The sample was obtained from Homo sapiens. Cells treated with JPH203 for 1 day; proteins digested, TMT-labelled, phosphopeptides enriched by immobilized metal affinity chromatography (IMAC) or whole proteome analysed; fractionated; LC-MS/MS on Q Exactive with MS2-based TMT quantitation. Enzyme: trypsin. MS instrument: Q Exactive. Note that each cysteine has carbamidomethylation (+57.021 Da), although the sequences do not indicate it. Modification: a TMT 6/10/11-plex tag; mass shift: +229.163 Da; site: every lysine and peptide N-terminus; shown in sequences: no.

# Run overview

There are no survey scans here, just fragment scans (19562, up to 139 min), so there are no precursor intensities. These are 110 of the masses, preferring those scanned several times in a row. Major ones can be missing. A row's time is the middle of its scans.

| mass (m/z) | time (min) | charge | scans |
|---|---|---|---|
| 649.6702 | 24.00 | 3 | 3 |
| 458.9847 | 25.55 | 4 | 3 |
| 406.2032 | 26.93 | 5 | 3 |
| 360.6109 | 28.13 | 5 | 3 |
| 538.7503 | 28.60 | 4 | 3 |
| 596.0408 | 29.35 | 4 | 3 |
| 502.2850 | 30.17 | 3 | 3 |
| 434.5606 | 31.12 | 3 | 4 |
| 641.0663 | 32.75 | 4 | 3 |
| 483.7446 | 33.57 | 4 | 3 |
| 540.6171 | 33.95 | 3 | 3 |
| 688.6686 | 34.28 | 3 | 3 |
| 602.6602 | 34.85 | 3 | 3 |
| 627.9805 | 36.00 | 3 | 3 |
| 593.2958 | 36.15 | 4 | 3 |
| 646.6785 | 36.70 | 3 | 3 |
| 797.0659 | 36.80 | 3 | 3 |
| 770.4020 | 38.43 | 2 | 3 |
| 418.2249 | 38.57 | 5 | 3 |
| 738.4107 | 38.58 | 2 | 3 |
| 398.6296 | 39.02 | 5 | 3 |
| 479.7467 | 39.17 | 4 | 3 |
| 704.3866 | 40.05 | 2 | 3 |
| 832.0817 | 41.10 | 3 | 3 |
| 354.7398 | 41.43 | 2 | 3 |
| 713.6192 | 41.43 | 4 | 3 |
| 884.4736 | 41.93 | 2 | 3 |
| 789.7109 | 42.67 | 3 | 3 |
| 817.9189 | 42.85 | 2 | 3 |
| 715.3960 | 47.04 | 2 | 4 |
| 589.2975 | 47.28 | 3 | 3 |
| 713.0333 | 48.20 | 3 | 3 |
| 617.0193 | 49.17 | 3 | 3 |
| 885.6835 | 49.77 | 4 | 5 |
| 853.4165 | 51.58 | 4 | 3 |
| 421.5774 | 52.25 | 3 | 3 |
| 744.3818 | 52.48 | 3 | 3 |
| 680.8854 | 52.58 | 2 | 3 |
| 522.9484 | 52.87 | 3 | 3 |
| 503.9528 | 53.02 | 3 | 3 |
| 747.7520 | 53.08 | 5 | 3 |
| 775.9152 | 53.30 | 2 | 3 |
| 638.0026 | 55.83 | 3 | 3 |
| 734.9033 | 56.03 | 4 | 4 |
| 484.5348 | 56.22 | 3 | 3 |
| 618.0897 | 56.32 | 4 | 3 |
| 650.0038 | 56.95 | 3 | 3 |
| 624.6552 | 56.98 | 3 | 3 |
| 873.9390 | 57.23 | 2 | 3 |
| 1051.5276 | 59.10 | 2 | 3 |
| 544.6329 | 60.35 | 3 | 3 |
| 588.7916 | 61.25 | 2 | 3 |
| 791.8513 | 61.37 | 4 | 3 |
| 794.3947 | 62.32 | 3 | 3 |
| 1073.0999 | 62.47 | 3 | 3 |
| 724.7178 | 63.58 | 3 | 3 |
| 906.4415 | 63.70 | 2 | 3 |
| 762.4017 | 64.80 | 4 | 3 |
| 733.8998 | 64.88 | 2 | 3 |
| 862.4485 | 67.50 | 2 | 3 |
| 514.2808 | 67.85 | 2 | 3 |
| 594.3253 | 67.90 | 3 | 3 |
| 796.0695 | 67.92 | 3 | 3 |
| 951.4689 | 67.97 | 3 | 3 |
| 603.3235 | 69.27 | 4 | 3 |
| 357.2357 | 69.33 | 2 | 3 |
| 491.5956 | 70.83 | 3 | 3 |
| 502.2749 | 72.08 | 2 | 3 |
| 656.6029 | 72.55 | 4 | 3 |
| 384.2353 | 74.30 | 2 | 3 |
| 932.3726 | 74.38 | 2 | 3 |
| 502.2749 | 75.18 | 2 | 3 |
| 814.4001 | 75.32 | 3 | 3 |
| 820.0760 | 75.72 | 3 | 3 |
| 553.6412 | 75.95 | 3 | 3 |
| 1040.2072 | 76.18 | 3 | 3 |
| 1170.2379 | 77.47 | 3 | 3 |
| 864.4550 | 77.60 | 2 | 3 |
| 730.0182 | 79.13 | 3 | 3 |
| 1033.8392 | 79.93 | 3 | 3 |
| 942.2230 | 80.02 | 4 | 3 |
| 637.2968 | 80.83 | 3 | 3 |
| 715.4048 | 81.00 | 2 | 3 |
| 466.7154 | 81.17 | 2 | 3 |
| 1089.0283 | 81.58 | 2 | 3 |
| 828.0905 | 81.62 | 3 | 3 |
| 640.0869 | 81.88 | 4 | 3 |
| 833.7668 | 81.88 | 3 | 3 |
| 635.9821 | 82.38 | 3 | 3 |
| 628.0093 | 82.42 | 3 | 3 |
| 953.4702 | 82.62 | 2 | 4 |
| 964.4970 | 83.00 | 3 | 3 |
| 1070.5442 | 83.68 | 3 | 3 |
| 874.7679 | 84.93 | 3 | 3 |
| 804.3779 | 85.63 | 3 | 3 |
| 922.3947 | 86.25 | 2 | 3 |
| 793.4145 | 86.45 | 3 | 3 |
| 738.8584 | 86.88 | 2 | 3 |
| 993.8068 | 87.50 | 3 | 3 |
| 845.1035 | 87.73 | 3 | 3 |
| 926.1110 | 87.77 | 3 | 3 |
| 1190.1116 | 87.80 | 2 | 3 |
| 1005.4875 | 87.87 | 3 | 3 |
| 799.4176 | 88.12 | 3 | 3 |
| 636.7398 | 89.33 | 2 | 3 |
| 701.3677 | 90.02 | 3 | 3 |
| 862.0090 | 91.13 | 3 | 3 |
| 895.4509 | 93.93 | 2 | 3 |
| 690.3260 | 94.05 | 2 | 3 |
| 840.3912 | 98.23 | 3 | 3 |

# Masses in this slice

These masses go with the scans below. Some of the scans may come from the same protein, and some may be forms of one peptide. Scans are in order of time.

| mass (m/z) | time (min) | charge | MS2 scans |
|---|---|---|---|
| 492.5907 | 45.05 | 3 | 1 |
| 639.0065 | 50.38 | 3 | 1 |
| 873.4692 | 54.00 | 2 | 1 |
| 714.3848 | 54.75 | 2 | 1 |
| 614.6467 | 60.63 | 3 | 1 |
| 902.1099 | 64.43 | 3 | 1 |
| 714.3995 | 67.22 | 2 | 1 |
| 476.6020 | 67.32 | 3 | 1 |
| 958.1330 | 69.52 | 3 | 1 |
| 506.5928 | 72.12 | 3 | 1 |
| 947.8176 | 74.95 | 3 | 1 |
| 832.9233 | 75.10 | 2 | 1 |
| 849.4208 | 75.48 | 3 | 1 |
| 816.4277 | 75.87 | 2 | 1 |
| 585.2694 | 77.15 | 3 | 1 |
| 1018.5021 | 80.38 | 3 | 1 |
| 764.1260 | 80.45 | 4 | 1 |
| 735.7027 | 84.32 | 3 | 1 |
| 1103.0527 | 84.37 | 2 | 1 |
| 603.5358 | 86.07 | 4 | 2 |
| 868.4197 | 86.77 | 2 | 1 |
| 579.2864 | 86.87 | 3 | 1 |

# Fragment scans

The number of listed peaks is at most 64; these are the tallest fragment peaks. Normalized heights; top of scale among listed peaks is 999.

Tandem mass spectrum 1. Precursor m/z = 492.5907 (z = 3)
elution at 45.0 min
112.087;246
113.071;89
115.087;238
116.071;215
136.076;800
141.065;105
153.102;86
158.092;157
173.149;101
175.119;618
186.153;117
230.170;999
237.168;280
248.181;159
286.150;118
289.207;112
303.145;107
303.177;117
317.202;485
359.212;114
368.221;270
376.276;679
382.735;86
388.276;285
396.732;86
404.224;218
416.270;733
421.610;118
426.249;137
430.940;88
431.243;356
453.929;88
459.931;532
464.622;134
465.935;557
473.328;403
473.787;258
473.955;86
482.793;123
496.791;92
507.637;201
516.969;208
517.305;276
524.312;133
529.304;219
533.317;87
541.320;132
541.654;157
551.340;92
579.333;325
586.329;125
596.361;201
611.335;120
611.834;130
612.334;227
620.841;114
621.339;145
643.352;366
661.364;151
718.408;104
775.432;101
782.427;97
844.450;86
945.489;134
What each peak is: {"230.170": "intact tag", "136.076": "imm(Y)", "416.270": "b2", "175.119": "y1", "459.931": "precursor-H3PO4^3", "317.202": "b1", "643.352": "y6-H3PO4", "431.243": "b6-H3PO4^2", "579.333": "b3", "388.276": "a2", "517.305": "y4", "368.221": "b4^2", "112.087": "imm(R-NH3)", "404.224": "y3", "158.092": "y1-NH3", "586.329": "y5-H3PO4", "286.150": "y2-NH3", "303.177": "y2", "359.212": "b4-H2O^2", "289.207": "a1", "718.408": "b4-NH3", "775.432": "b5-NH3", "551.340": "a3", "396.732": "b5^2"}
Sequence: SVYRGS[+79.9663]LTQR (prob. 99%)
Source protein: Melanophilin (MLPH, Q9BV36)

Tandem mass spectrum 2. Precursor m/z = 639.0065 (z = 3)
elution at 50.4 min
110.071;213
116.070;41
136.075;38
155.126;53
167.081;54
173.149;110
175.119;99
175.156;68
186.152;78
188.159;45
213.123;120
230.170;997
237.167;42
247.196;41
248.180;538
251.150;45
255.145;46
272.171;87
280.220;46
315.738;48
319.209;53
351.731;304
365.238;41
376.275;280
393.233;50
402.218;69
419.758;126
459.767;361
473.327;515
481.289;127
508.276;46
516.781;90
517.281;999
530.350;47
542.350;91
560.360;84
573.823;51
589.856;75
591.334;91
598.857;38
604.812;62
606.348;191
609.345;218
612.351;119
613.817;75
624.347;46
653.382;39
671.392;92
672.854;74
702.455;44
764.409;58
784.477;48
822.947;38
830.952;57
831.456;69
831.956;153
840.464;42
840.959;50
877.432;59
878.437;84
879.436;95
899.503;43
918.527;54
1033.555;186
What each peak is: {"517.281": "b5^2", "230.170": "intact tag", "473.327": "y2", "459.767": "b4^2", "351.731": "b2^2", "376.275": "y1", "606.348": "precursor-H3PO4^3", "1033.555": "b5", "671.392": "y4-H3PO4", "542.350": "y3-H3PO4", "672.854": "b8-H3PO4^2", "918.527": "b4", "573.823": "b6^2", "784.477": "y5-H3PO4", "508.276": "b5-H2O^2", "702.455": "b2", "899.503": "y6-H3PO4", "237.167": "y2^2"}
Sequence: KDTDDIES[+79.9663]PK (prob. 99%)
Source protein: LIM and calponin homology domains-containing protein 1 (LIMCH1, Q9UPQ0)

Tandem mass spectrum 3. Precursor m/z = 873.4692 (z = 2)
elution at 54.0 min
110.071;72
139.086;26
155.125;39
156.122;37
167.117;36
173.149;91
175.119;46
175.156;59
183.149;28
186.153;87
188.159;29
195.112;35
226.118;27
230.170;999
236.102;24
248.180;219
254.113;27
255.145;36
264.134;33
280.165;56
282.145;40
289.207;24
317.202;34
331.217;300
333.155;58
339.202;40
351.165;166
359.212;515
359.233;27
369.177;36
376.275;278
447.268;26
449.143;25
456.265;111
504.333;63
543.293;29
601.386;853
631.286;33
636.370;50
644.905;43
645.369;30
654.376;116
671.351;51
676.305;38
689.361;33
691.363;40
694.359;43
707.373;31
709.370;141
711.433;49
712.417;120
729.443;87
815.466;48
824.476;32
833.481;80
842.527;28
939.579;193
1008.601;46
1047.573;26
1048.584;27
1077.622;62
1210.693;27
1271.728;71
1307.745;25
What each peak is: {"230.170": "intact tag", "601.386": "y3", "359.212": "b1", "331.217": "a1", "376.275": "y1", "939.579": "y6", "709.370": "b5-H3PO4", "712.417": "y4-NH3", "456.265": "b2", "729.443": "y4", "504.333": "y2", "711.433": "y4-H2O", "1008.601": "y7-H3PO4", "694.359": "y10^2", "282.145": "PPS internal", "339.202": "PLQ internal", "167.117": "PP-CO internal", "195.112": "PP internal", "264.134": "PPS-H2O internal", "824.476": "precursor-H3PO4^2", "645.369": "y10-H3PO4^2", "842.527": "y5", "1048.584": "b8-H3PO4 iso1", "226.118": "QP internal", "1047.573": "b8-H3PO4", "449.143": "PPSS[+79.9663] internal"}
Sequence: EPPSS[+79.9663]PLQPQK (prob. 90%) / EPPS[+79.9663]SPLQPQK (prob. 5%)
Localization is not certain.
Source protein: La-related protein 4B (LARP4B, Q92615)

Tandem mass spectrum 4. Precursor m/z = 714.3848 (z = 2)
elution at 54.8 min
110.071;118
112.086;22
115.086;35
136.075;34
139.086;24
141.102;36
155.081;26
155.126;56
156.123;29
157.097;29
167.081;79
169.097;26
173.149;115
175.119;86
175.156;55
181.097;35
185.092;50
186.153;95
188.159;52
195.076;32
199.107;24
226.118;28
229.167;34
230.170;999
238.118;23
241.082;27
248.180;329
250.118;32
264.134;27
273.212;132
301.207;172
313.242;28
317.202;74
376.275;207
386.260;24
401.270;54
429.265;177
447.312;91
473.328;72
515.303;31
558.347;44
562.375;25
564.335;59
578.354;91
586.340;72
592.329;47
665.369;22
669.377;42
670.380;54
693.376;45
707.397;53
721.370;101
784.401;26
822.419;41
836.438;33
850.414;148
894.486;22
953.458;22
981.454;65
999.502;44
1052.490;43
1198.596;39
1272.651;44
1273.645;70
What each peak is: {"230.170": "intact tag", "376.275": "y1", "429.265": "b2", "301.207": "b1", "850.414": "b5", "273.212": "a1", "721.370": "b4", "447.312": "y2", "578.354": "y3", "981.454": "b6", "564.335": "a3", "401.270": "a2", "707.397": "y4", "592.329": "b3", "693.376": "a4", "999.502": "y6", "1052.490": "b7", "822.419": "a5", "136.075": "imm(Y)", "836.438": "y5", "953.458": "a6"}
Sequence: AQYEEMAK (prob. 99%)
Source protein: Keratin, type II cytoskeletal 7 (KRT7, P08729) (or a close relative)

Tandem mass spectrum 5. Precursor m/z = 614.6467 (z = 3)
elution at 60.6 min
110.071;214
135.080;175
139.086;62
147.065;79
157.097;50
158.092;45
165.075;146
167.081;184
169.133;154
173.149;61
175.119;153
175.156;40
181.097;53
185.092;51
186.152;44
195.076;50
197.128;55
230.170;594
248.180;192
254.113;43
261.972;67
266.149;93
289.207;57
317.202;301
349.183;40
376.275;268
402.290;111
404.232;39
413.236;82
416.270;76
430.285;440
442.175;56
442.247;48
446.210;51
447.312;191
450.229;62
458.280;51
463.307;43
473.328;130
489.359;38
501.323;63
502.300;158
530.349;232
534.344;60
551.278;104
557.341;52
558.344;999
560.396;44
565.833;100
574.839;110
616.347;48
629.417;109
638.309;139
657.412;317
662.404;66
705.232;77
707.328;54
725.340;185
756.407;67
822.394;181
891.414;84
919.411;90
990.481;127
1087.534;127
What each peak is: {"558.344": "b3", "230.170": "intact tag", "430.285": "b2", "657.412": "b4", "317.202": "b1", "530.349": "a3", "725.340": "y7", "167.081": "PS-H2O internal", "822.394": "y8", "169.133": "VP-CO internal", "175.119": "y1", "638.309": "y6", "1087.534": "y11-H3PO4", "990.481": "y10-H3PO4", "402.290": "a2", "629.417": "a4", "551.278": "y5", "891.414": "y9-H3PO4", "450.229": "y4", "289.207": "a1", "197.128": "VP internal", "707.328": "y7-H2O", "185.092": "PS internal", "446.210": "y9-H3PO4^2", "157.097": "PS-CO internal", "158.092": "y1-NH3", "349.183": "y3"}
Sequence: SLQVPVS[+79.9663]PSSTTSSR (prob. 99%)
Source protein: PALM2-AKAP2 fusion protein (PALM2AKAP2, Q9Y2D5)

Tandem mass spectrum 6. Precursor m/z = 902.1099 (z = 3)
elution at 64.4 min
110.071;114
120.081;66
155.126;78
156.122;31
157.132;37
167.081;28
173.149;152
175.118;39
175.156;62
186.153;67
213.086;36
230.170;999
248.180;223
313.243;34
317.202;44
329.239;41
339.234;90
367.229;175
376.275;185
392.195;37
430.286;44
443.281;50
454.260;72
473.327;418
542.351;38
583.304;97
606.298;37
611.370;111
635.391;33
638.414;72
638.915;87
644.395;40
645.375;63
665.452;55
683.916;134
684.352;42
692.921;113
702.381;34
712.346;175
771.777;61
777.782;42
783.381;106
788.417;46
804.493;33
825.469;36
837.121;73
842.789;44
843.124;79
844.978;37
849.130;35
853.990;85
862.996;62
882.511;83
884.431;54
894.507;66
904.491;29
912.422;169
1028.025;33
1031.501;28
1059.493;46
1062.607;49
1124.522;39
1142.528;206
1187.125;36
What each peak is: {"230.170": "intact tag", "473.327": "y2", "1142.528": "b8-H3PO4", "376.275": "y1", "712.346": "b4", "367.229": "b1", "912.422": "b6", "683.916": "y8-H3PO4^2", "110.071": "imm(H)", "783.381": "b5", "583.304": "b3", "339.234": "a1", "454.260": "b2", "120.081": "imm(F)", "665.452": "PPLK internal", "884.431": "a6", "1059.493": "b7", "684.352": "a4", "542.351": "y3-H3PO4", "392.195": "b5^2", "702.381": "y4-H3PO4", "635.391": "y7-H3PO4^2", "1031.501": "a7"}
Sequence: HSEEAEFT[+79.9663]PPLKCS[+79.9663]PK (prob. 99%)
Source protein: DNA-directed RNA polymerase I subunit RPA43 (POLR1F, Q3B726)

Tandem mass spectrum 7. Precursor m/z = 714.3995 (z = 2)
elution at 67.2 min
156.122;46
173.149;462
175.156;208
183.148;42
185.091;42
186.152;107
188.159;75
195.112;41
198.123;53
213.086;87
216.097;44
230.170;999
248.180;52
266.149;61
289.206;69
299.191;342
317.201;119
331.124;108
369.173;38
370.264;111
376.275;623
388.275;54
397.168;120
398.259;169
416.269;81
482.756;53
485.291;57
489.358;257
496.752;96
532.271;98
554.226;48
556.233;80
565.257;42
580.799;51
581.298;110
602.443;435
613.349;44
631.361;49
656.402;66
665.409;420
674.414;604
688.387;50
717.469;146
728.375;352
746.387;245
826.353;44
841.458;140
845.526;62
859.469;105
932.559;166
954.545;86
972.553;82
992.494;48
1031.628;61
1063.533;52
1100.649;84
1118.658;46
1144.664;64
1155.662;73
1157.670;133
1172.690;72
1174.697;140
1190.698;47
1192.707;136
What each peak is: {"230.170": "intact tag", "376.275": "y1", "602.443": "y3", "665.409": "precursor-H3PO4^2", "728.375": "b5-H3PO4", "489.358": "y2", "398.259": "b2-H3PO4", "932.559": "y6", "717.469": "y4", "841.458": "b6-H3PO4", "397.168": "b1", "331.124": "SQD internal", "954.545": "b7-H3PO4", "845.526": "y5", "1031.628": "y7", "485.291": "b3-H3PO4", "826.353": "b5", "613.349": "b4-H3PO4", "565.257": "b3-H2O", "369.173": "a1"}
Sequence: S[+79.9663]VSQDLIK (prob. 99%)
Source protein: LIM and calponin homology domains-containing protein 1 (LIMCH1, Q9UPQ0)

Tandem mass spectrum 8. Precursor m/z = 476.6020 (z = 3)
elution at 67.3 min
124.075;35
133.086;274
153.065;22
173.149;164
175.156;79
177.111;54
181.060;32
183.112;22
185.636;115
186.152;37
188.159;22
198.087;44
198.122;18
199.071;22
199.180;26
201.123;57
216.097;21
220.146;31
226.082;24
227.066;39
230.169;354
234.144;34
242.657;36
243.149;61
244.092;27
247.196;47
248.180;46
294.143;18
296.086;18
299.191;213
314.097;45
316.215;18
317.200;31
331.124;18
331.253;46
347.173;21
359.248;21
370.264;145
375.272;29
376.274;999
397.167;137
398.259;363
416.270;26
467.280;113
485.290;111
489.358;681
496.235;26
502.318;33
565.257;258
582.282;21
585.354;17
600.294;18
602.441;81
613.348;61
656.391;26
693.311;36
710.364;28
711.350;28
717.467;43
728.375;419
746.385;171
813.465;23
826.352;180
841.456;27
Same neutral mass as scan 7, in a different charge state and at about the same time. The peaks in common include that scan's b1, b5, y1, y2, y3 and y4.
What each peak is: {"376.274": "y1", "489.358": "y2", "728.375": "b5-H3PO4", "398.259": "b2-H3PO4", "230.169": "intact tag", "565.257": "b3-H2O", "826.352": "b5", "397.167": "b1", "485.290": "b3-H3PO4", "602.441": "y3", "613.348": "b4-H3PO4", "198.087": "SQ-H2O internal", "717.467": "y4", "693.311": "b4-H2O", "244.092": "QD internal", "841.456": "b6-H3PO4", "496.235": "b2", "216.097": "SQ internal", "359.248": "y1-NH3", "331.124": "SQD internal"}
Sequence: S[+79.9663]VSQDLIK (prob. 99%)
Source protein: LIM and calponin homology domains-containing protein 1 (LIMCH1, Q9UPQ0)

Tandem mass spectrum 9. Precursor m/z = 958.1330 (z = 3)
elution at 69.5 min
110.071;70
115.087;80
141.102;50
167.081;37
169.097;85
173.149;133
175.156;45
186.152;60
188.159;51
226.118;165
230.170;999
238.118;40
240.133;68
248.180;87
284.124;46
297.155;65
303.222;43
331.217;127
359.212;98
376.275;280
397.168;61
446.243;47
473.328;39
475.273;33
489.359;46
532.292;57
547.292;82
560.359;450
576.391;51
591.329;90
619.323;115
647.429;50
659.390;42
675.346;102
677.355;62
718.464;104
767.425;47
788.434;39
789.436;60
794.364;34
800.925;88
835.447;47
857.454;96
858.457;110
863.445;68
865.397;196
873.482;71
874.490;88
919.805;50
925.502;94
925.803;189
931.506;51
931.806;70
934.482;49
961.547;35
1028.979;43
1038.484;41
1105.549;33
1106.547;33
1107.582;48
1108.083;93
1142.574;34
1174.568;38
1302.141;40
What each peak is: {"230.170": "intact tag", "376.275": "y1", "331.217": "b1", "619.323": "b5", "718.464": "y5", "591.329": "a5", "800.925": "y13^2", "863.445": "b7", "532.292": "b4", "576.391": "y3", "647.429": "y4", "934.482": "b8", "835.447": "a7", "489.359": "y2", "1028.979": "b19-H3PO4^2", "303.222": "a1", "1174.568": "b11-H3PO4", "961.547": "y7", "1106.547": "b10 iso1", "475.273": "b3", "1105.549": "b10"}
Sequence: TGSGSPFAGNS[+79.9663]PAREGEQDAASLK (prob. 99%)
Source protein: Zinc finger CCCH domain-containing protein 4 (ZC3H4, Q9UPT8)

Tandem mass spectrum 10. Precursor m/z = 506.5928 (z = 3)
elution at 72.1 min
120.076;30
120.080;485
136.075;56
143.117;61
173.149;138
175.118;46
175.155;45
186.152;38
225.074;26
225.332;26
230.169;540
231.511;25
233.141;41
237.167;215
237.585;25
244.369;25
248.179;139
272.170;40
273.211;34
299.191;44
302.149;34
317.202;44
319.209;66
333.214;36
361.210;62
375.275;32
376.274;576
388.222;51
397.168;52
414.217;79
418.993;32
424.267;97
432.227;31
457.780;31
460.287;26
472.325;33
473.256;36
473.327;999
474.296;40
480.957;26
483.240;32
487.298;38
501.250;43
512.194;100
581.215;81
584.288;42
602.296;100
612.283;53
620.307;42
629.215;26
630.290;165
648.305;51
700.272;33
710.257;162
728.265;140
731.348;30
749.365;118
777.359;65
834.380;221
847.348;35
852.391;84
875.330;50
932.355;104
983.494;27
What each peak is: {"473.327": "y2", "376.274": "y1", "230.169": "intact tag", "120.080": "imm(F)", "834.380": "b6-H3PO4", "237.167": "y2^2", "630.290": "b4-H3PO4", "710.257": "b4-H2O", "728.265": "b4", "932.355": "b6", "512.194": "b2", "581.215": "b3-H2O", "414.217": "b2-H3PO4", "777.359": "b5-H3PO4", "397.168": "b1", "875.330": "b5", "501.250": "b3-H3PO4", "700.272": "a4"}
Sequence: S[+79.9663]DSEFGIPK (prob. 90%) / SDS[+79.9663]EFGIPK (prob. 10%)
Localization is not certain.
Source protein: DNA topoisomerase 2-beta (TOP2B, Q02880)

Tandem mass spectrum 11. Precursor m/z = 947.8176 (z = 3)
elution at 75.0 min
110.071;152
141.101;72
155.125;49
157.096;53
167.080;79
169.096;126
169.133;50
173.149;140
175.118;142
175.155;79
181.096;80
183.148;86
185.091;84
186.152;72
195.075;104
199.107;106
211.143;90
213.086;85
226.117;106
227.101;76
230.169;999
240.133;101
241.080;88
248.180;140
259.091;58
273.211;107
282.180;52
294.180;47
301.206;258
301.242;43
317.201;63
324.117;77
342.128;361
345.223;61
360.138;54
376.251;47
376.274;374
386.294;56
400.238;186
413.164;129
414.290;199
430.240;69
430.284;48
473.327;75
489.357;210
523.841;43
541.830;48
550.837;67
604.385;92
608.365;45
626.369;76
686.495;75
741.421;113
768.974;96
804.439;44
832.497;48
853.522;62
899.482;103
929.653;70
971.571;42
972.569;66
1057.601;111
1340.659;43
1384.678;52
What each peak is: {"230.169": "intact tag", "376.274": "y1", "489.357": "y2", "400.238": "b2-H3PO4", "1057.601": "y7", "604.385": "y3", "832.497": "y5", "541.830": "b6-H3PO4^2", "294.180": "y3-NH3^2"}
Sequence: TS[+79.9663]PLKDNPS[+79.9663]PEPQLDDIK (prob. 75%) / T[+79.9663]SPLKDNPS[+79.9663]PEPQLDDIK (prob. 10%)
Localization is not certain.
Source protein: ELL-associated factor 1 (EAF1, Q96JC9)

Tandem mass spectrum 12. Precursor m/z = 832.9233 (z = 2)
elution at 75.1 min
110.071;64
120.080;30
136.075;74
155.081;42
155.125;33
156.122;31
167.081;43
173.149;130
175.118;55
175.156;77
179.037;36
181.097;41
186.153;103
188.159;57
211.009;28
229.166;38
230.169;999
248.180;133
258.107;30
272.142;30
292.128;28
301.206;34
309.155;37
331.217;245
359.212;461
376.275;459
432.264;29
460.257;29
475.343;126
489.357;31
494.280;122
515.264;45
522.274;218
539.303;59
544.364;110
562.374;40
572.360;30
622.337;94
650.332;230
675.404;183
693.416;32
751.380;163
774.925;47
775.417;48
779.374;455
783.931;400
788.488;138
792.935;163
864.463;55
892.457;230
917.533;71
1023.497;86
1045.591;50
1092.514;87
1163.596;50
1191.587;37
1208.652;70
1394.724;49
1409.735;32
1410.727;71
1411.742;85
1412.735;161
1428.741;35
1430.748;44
What each peak is: {"230.169": "intact tag", "359.212": "b1", "376.275": "y1", "779.374": "b4", "783.931": "precursor-H3PO4^2", "331.217": "a1", "892.457": "b5", "650.332": "b3", "522.274": "b2", "675.404": "y4-H3PO4", "751.380": "a4", "788.488": "y5-H3PO4", "475.343": "y2", "494.280": "a2", "544.364": "y3-H3PO4", "622.337": "a3", "1092.514": "b7-H3PO4", "1023.497": "b6", "136.075": "imm(Y)", "917.533": "y6-H3PO4", "1208.652": "y8-H3PO4", "864.463": "a5", "1045.591": "y7-H3PO4", "1191.587": "b8-H3PO4", "258.107": "QE internal", "292.128": "YQ internal"}
Sequence: EYQELMS[+79.9663]VK (prob. 99%)
Source protein: Keratin, type II cytoskeletal 7 (KRT7, P08729) (or a close relative)

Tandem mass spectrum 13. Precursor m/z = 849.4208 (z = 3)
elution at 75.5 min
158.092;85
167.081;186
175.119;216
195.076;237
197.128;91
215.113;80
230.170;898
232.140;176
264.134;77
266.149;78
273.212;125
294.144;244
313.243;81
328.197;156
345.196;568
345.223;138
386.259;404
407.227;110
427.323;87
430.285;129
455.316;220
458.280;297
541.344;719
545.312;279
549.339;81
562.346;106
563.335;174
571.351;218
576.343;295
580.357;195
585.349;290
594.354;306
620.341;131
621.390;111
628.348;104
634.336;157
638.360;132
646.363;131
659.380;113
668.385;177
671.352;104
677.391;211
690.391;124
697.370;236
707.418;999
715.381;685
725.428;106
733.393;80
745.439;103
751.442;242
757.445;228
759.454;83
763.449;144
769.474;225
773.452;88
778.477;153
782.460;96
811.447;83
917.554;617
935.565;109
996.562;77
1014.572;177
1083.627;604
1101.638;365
What each peak is: {"707.418": "y7-H3PO4", "230.170": "intact tag", "541.344": "y5", "715.381": "b5-H3PO4", "917.554": "y9-H3PO4", "345.196": "b1", "458.280": "b2", "585.349": "b7-H3PO4^2", "545.312": "b3", "455.316": "PK internal", "175.119": "y1", "232.140": "y2", "634.336": "b7^2", "328.197": "y3-NH3", "345.223": "y3", "646.363": "b4", "430.285": "a2", "628.348": "b4-H2O", "197.128": "PV internal", "427.323": "PK-CO internal", "158.092": "y1-NH3", "215.113": "y2-NH3"}
Sequence: DLSTS[+79.9663]PKPS[+79.9663]PIPS[+79.9663]PVLGR (prob. 90%)
Source protein: EH domain-binding protein 1 (EHBP1, Q8NDI1)

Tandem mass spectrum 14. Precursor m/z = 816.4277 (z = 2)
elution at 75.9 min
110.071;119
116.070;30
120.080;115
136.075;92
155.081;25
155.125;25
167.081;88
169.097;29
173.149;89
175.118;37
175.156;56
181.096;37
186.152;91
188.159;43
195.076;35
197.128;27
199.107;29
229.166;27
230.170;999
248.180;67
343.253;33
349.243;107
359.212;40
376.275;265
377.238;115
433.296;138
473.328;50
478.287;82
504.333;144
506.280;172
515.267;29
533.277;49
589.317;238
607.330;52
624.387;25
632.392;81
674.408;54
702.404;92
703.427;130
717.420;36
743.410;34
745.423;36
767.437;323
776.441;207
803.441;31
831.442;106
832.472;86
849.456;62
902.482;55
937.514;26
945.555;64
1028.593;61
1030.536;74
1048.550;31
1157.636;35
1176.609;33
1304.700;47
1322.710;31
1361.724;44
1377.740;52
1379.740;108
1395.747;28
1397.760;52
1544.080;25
What each peak is: {"230.170": "intact tag", "767.437": "precursor-H3PO4^2", "376.275": "y1", "589.317": "b3-H3PO4", "506.280": "b2", "504.333": "y3", "433.296": "y2", "703.427": "y5", "120.080": "imm(F)", "377.238": "b1", "349.243": "a1", "831.442": "b5-H3PO4", "702.404": "b4-H3PO4", "832.472": "y6", "478.287": "a2", "632.392": "y4", "1030.536": "b7-H3PO4", "945.555": "y7", "1028.593": "y8-H3PO4", "902.482": "b6-H3PO4", "1157.636": "y9-H3PO4"}
Sequence: FET[+79.9663]LQ[+0.9840]AQAGK (prob. 90%)
Source protein: Keratin, type II cytoskeletal 7 (KRT7, P08729) (or a close relative)

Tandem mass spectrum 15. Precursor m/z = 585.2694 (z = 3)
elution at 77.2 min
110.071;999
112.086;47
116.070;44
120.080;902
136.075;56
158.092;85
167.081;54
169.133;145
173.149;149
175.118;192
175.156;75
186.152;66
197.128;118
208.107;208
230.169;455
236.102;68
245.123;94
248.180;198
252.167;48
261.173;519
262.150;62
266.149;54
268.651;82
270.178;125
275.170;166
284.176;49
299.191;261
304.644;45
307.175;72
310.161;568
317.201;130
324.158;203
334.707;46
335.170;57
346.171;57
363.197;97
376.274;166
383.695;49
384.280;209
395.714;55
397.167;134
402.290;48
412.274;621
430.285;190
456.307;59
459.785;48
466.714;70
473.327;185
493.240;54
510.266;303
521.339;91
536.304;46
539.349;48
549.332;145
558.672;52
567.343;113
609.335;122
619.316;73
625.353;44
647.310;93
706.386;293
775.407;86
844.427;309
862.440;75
What each peak is: {"110.071": "imm(H)", "120.080": "imm(F)", "412.274": "b2-H3PO4", "230.169": "intact tag", "510.266": "y4", "706.386": "y6", "324.158": "b3^2", "175.118": "y1", "275.170": "b3-H3PO4^2", "169.133": "PV-CO internal", "549.332": "b3-H3PO4", "397.167": "b1", "609.335": "y5", "197.128": "PV internal", "363.197": "y3", "245.123": "y2-NH3", "647.310": "b3", "775.407": "y7-H3PO4", "158.092": "y1-NH3", "862.440": "y8-H3PO4", "619.316": "a3", "262.150": "y2", "346.171": "y3-NH3", "493.240": "y4-NH3", "112.086": "imm(R-NH3)"}
Sequence: S[+79.9663]IHFSS[+79.9663]PVFTSR (prob. 90%) / S[+79.9663]IHFS[+79.9663]SPVFTSR (prob. 5%)
Localization is not certain.
Source protein: Keratin, type II cytoskeletal 7 (KRT7, P08729) (or a close relative)

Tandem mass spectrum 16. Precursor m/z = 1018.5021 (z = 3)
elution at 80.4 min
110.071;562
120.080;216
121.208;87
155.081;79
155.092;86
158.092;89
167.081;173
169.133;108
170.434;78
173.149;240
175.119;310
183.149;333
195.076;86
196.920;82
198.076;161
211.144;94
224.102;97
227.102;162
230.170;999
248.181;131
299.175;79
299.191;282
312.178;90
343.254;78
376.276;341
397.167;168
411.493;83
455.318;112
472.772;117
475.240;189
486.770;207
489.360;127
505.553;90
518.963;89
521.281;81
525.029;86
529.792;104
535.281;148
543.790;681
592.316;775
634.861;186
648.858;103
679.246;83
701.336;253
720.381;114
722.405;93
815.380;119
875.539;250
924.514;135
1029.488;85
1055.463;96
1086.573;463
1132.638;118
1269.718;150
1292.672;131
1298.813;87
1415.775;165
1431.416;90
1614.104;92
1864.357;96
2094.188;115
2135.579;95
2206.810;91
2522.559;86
What each peak is: {"230.170": "intact tag", "592.316": "b8^2", "543.790": "b7^2", "110.071": "imm(H)", "1086.573": "b7", "175.119": "y1", "701.336": "y5", "120.080": "imm(F)", "486.770": "b6^2", "475.240": "y3", "535.281": "b7-NH3^2", "815.380": "y6", "648.858": "b9^2", "312.178": "y2", "158.092": "y1-NH3", "343.254": "b1"}
Sequence: LRSEQENPLFPIY[+79.9663]ENVNPEYHR (prob. 90%)
Source protein: Receptor-type tyrosine-protein phosphatase beta (PTPRB, P23467)

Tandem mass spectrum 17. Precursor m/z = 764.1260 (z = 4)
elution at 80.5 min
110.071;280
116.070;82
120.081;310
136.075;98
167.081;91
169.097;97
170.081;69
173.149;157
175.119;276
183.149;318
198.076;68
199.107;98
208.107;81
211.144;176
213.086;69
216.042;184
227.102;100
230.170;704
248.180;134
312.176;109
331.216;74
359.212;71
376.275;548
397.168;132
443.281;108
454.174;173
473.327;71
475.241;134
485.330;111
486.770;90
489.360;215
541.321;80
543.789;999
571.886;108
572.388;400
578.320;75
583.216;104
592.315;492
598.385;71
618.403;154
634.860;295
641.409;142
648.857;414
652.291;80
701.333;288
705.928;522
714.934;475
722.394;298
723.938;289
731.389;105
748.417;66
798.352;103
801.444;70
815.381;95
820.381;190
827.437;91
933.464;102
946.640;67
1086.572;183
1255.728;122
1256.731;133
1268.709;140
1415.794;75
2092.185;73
The same neutral mass as scan 16, at another charge and at about the same time. Shared peaks include scan 16's b7^2, b8^2, b9^2, y1, y2, y3, y5 and y6.
What each peak is: {"543.789": "b7^2", "230.170": "intact tag", "592.315": "b8^2", "648.857": "b9^2", "120.081": "imm(F)", "722.394": "b10^2", "701.333": "y5", "110.071": "imm(H)", "175.119": "y1", "216.042": "imm(Y(ph))", "1086.572": "b7", "454.174": "PIY[+79.9663] internal", "475.241": "y3", "312.176": "y2", "583.216": "PIY[+79.9663]E internal", "798.352": "y6-NH3", "136.075": "imm(Y)", "815.381": "y6", "486.770": "b6^2"}
Sequence: LRSEQENPLFPIY[+79.9663]ENVNPEYHR (prob. 90%)
Source protein: Receptor-type tyrosine-protein phosphatase beta (PTPRB, P23467)

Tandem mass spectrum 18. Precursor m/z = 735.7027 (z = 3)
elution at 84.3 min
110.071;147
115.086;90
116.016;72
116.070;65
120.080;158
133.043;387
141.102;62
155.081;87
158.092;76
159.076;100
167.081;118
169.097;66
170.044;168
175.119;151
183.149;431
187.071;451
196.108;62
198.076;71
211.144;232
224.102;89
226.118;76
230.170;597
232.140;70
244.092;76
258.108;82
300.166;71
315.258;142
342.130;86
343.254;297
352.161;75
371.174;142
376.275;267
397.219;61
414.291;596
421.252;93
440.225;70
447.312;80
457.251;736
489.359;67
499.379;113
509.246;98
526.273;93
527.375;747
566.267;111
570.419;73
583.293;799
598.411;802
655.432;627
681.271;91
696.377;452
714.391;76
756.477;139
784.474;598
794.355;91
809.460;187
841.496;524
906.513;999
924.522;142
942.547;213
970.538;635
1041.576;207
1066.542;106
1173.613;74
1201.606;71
What each peak is: {"906.513": "y10-H3PO4", "598.411": "b4", "583.293": "y7-H3PO4", "527.375": "b3", "457.251": "y5", "970.538": "b8", "655.432": "b5", "784.474": "b6", "230.170": "intact tag", "414.291": "b2", "841.496": "b7", "696.377": "y8-H3PO4", "187.071": "GE internal", "183.149": "PL-CO internal", "133.043": "imm(C(cam))", "343.254": "b1", "211.144": "PL internal", "942.547": "a8", "1041.576": "b9", "809.460": "y9-H3PO4", "175.119": "y1", "371.174": "CPL internal", "315.258": "a1", "756.477": "a6", "499.379": "a3", "1066.542": "y11-H3PO4", "159.076": "GE-CO internal", "526.273": "y6-H3PO4", "794.355": "y8", "681.271": "y7", "155.081": "PG internal", "258.108": "AGE internal", "158.092": "y1-NH3", "244.092": "GEG internal", "226.118": "PGA internal", "1173.613": "a10", "570.419": "a4", "1201.606": "b10", "232.140": "y2", "440.225": "y5-NH3"}
Sequence: LALAGEGEACPLLGS[+79.9663]PGAGR (prob. 99%)
Source protein: Interleukin-17 receptor A (IL17RA, Q96F46)

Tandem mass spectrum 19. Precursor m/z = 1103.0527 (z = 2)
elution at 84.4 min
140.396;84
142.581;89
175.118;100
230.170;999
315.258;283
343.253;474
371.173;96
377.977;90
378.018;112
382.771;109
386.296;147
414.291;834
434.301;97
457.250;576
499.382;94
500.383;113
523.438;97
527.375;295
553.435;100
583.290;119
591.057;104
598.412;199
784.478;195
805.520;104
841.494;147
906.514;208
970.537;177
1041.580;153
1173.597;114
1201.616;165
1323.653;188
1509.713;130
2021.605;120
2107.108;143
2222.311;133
The same neutral mass as scan 18, at another charge and at about the same time. The peaks in common include scan 18's b4, b6, b7, b8, b9, b10, y1 and y5.
What each peak is: {"230.170": "intact tag", "414.291": "b2", "457.250": "y5", "343.253": "b1", "527.375": "b3", "315.258": "a1", "906.514": "y10-H3PO4", "598.412": "b4", "784.478": "b6", "1323.653": "y14-H3PO4", "970.537": "b8", "1201.616": "b10", "1041.580": "b9", "841.494": "b7", "386.296": "a2", "1509.713": "y16-H3PO4", "583.290": "y7-H3PO4", "175.118": "y1", "371.173": "CPL internal", "499.382": "a3"}
Sequence: LALAGEGEACPLLGS[+79.9663]PGAGR (prob. 99%)
Source protein: Interleukin-17 receptor A (IL17RA, Q96F46)

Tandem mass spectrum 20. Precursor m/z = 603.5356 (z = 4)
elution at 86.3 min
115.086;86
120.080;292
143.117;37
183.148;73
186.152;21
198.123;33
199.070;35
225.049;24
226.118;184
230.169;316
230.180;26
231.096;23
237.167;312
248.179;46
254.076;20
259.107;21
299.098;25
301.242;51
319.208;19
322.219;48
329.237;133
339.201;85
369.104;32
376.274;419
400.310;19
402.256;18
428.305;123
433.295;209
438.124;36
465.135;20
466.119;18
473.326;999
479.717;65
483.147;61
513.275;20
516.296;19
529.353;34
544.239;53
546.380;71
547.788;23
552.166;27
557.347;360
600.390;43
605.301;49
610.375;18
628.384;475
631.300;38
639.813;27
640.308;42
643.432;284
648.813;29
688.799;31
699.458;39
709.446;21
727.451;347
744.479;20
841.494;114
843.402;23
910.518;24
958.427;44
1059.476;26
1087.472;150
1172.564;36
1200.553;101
Against scan 10, this peptide measures about 893.36 Da heavier. Shared peaks include scan 10's y1, y2 and y2^2.
What each peak is: {"473.326": "y2", "628.384": "b4", "376.274": "y1", "557.347": "b3", "727.451": "b5", "230.169": "intact tag", "237.167": "y2^2", "120.080": "imm(F)", "643.432": "y4", "329.237": "b1", "428.305": "b2", "841.494": "b6", "301.242": "a1", "322.219": "y4^2", "600.390": "a4", "699.458": "a5", "529.353": "a3", "910.518": "b7-H3PO4", "709.446": "b5-H2O", "400.310": "a2", "610.375": "b4-H2O"}
Sequence: VVEAVNS[+79.9663]DSDS[+79.9663]EFGIPK (prob. 55%) / VVEAVNS[+79.9663]DS[+79.9663]DSEFGIPK (prob. 35%) / VVEAVNSDS[+79.9663]DS[+79.9663]EFGIPK (prob. 10%)
Localization is not certain.
Source protein: DNA topoisomerase 2-beta (TOP2B, Q02880)

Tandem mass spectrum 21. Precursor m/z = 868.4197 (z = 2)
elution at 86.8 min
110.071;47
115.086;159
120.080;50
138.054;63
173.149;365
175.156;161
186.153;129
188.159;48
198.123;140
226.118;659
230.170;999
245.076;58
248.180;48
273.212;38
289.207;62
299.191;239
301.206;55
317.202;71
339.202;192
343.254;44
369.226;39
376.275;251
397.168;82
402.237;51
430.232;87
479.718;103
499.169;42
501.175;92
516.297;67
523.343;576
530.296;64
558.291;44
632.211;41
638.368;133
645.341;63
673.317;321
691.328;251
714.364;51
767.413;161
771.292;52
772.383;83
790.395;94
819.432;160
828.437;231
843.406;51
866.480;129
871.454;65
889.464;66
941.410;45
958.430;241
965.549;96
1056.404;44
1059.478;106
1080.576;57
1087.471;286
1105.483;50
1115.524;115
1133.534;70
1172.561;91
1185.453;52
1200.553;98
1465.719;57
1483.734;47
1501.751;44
What each peak is: {"230.170": "intact tag", "523.343": "y2", "673.317": "b4-H3PO4", "376.275": "y1", "767.413": "y4", "819.432": "precursor-H3PO4^2", "638.368": "y3", "866.480": "y5", "1115.524": "b8-H3PO4", "965.549": "y6", "430.232": "b2-H3PO4", "772.383": "b5-H3PO4", "397.168": "b1", "871.454": "b6-H3PO4", "1080.576": "y7", "771.292": "b4", "120.080": "imm(F)", "558.291": "b3-H3PO4"}
Sequence: S[+79.9663]MQDVVEDFK (prob. 99%)
Source protein: Keratin, type II cytoskeletal 7 (KRT7, P08729) (or a close relative)

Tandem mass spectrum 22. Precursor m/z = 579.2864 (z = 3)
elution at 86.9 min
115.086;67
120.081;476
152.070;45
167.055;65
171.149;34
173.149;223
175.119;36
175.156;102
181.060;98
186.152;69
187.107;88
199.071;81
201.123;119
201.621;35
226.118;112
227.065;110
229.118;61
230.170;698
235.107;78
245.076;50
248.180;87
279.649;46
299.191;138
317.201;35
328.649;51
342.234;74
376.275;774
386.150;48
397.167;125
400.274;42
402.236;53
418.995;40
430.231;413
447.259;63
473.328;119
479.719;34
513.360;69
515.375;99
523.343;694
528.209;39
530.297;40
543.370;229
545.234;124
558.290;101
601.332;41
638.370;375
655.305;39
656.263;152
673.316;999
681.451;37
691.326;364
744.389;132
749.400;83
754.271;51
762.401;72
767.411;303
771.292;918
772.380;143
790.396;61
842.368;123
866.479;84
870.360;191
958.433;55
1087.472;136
The same neutral mass as scan 21, at another charge and at about the same time. Shared peaks include that scan's b1, b4, y1, y2, y3, y4 and y5.
What each peak is: {"673.316": "b4-H3PO4", "771.292": "b4", "376.275": "y1", "230.170": "intact tag", "523.343": "y2", "120.081": "imm(F)", "430.231": "b2-H3PO4", "638.370": "y3", "767.411": "y4", "870.360": "b5", "656.263": "b3", "772.380": "b5-H3PO4", "397.167": "b1", "842.368": "a5", "201.123": "VE-CO internal", "227.065": "ED-H2O internal", "558.290": "b3-H3PO4", "866.479": "y5", "749.400": "y4-H2O", "229.118": "VE internal", "754.271": "b4-NH3", "245.076": "ED internal", "528.209": "b2"}
Sequence: S[+79.9663]MQDVVEDFK (prob. 99%)
Source protein: Keratin, type II cytoskeletal 7 (KRT7, P08729) (or a close relative)

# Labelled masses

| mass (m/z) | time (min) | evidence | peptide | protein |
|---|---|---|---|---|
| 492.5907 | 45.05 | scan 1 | SVYRGS[+79.9663]LTQR | MLPH |
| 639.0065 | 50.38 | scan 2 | KDTDDIES[+79.9663]PK | LIMCH1 |
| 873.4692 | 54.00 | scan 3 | EPPSS[+79.9663]PLQPQK (site uncertain) | LARP4B |
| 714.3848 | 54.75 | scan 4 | AQYEEMAK | KRT7 (or a close relative) |
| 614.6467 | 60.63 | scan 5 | SLQVPVS[+79.9663]PSSTTSSR | PALM2AKAP2 |
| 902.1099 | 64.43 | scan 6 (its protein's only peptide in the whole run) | HSEEAEFT[+79.9663]PPLKCS[+79.9663]PK | POLR1F (rests on one peptide) |
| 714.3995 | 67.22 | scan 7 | S[+79.9663]VSQDLIK | LIMCH1 |
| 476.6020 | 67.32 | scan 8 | S[+79.9663]VSQDLIK | LIMCH1 |
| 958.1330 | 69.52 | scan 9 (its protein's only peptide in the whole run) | TGSGSPFAGNS[+79.9663]PAREGEQDAASLK | ZC3H4 (rests on one peptide) |
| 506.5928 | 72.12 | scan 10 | S[+79.9663]DSEFGIPK (site uncertain) | TOP2B |
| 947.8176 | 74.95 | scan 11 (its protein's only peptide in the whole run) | TS[+79.9663]PLKDNPS[+79.9663]PEPQLDDIK (site uncertain) | EAF1 (rests on one peptide) |
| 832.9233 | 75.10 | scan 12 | EYQELMS[+79.9663]VK | KRT7 (or a close relative) |
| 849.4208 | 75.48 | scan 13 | DLSTS[+79.9663]PKPS[+79.9663]PIPS[+79.9663]PVLGR | EHBP1 |
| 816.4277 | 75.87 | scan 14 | FET[+79.9663]LQ[+0.9840]AQAGK | KRT7 (or a close relative) |
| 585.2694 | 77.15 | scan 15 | S[+79.9663]IHFSS[+79.9663]PVFTSR (site uncertain) | KRT7 (or a close relative) |
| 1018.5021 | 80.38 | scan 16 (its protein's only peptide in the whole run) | LRSEQENPLFPIY[+79.9663]ENVNPEYHR | PTPRB (rests on one peptide) |
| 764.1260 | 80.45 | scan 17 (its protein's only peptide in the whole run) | LRSEQENPLFPIY[+79.9663]ENVNPEYHR | PTPRB (rests on one peptide) |
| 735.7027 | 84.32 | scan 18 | LALAGEGEACPLLGS[+79.9663]PGAGR | IL17RA |
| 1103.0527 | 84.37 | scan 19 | LALAGEGEACPLLGS[+79.9663]PGAGR | IL17RA |
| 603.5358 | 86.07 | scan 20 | VVEAVNS[+79.9663]DSDS[+79.9663]EFGIPK (site uncertain) | TOP2B |
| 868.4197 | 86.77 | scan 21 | S[+79.9663]MQDVVEDFK | KRT7 (or a close relative) |
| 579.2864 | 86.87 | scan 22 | S[+79.9663]MQDVVEDFK | KRT7 (or a close relative) |

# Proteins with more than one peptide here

- Scans 2, 7 and 8: 2 peptides of LIM and calponin homology domains-containing protein 1 (LIMCH1, Q9UPQ0). These scans cover residues 162-171 and 377-384 of its 1083 residues.
- Scans 4, 12, 14, 15, 21 and 22: 5 peptides of Keratin, type II cytoskeletal 7 (KRT7, P08729). These scans cover residues 2-13, 168-177, 266-273, 287-296 and 374-382 of its 469 residues. 1 of the peptides could also come from a close relative.
- Scans 10 and 20: 2 peptides of DNA topoisomerase 2-beta (TOP2B, Q02880). These scans cover residues 1516-1532 of its 1626 residues.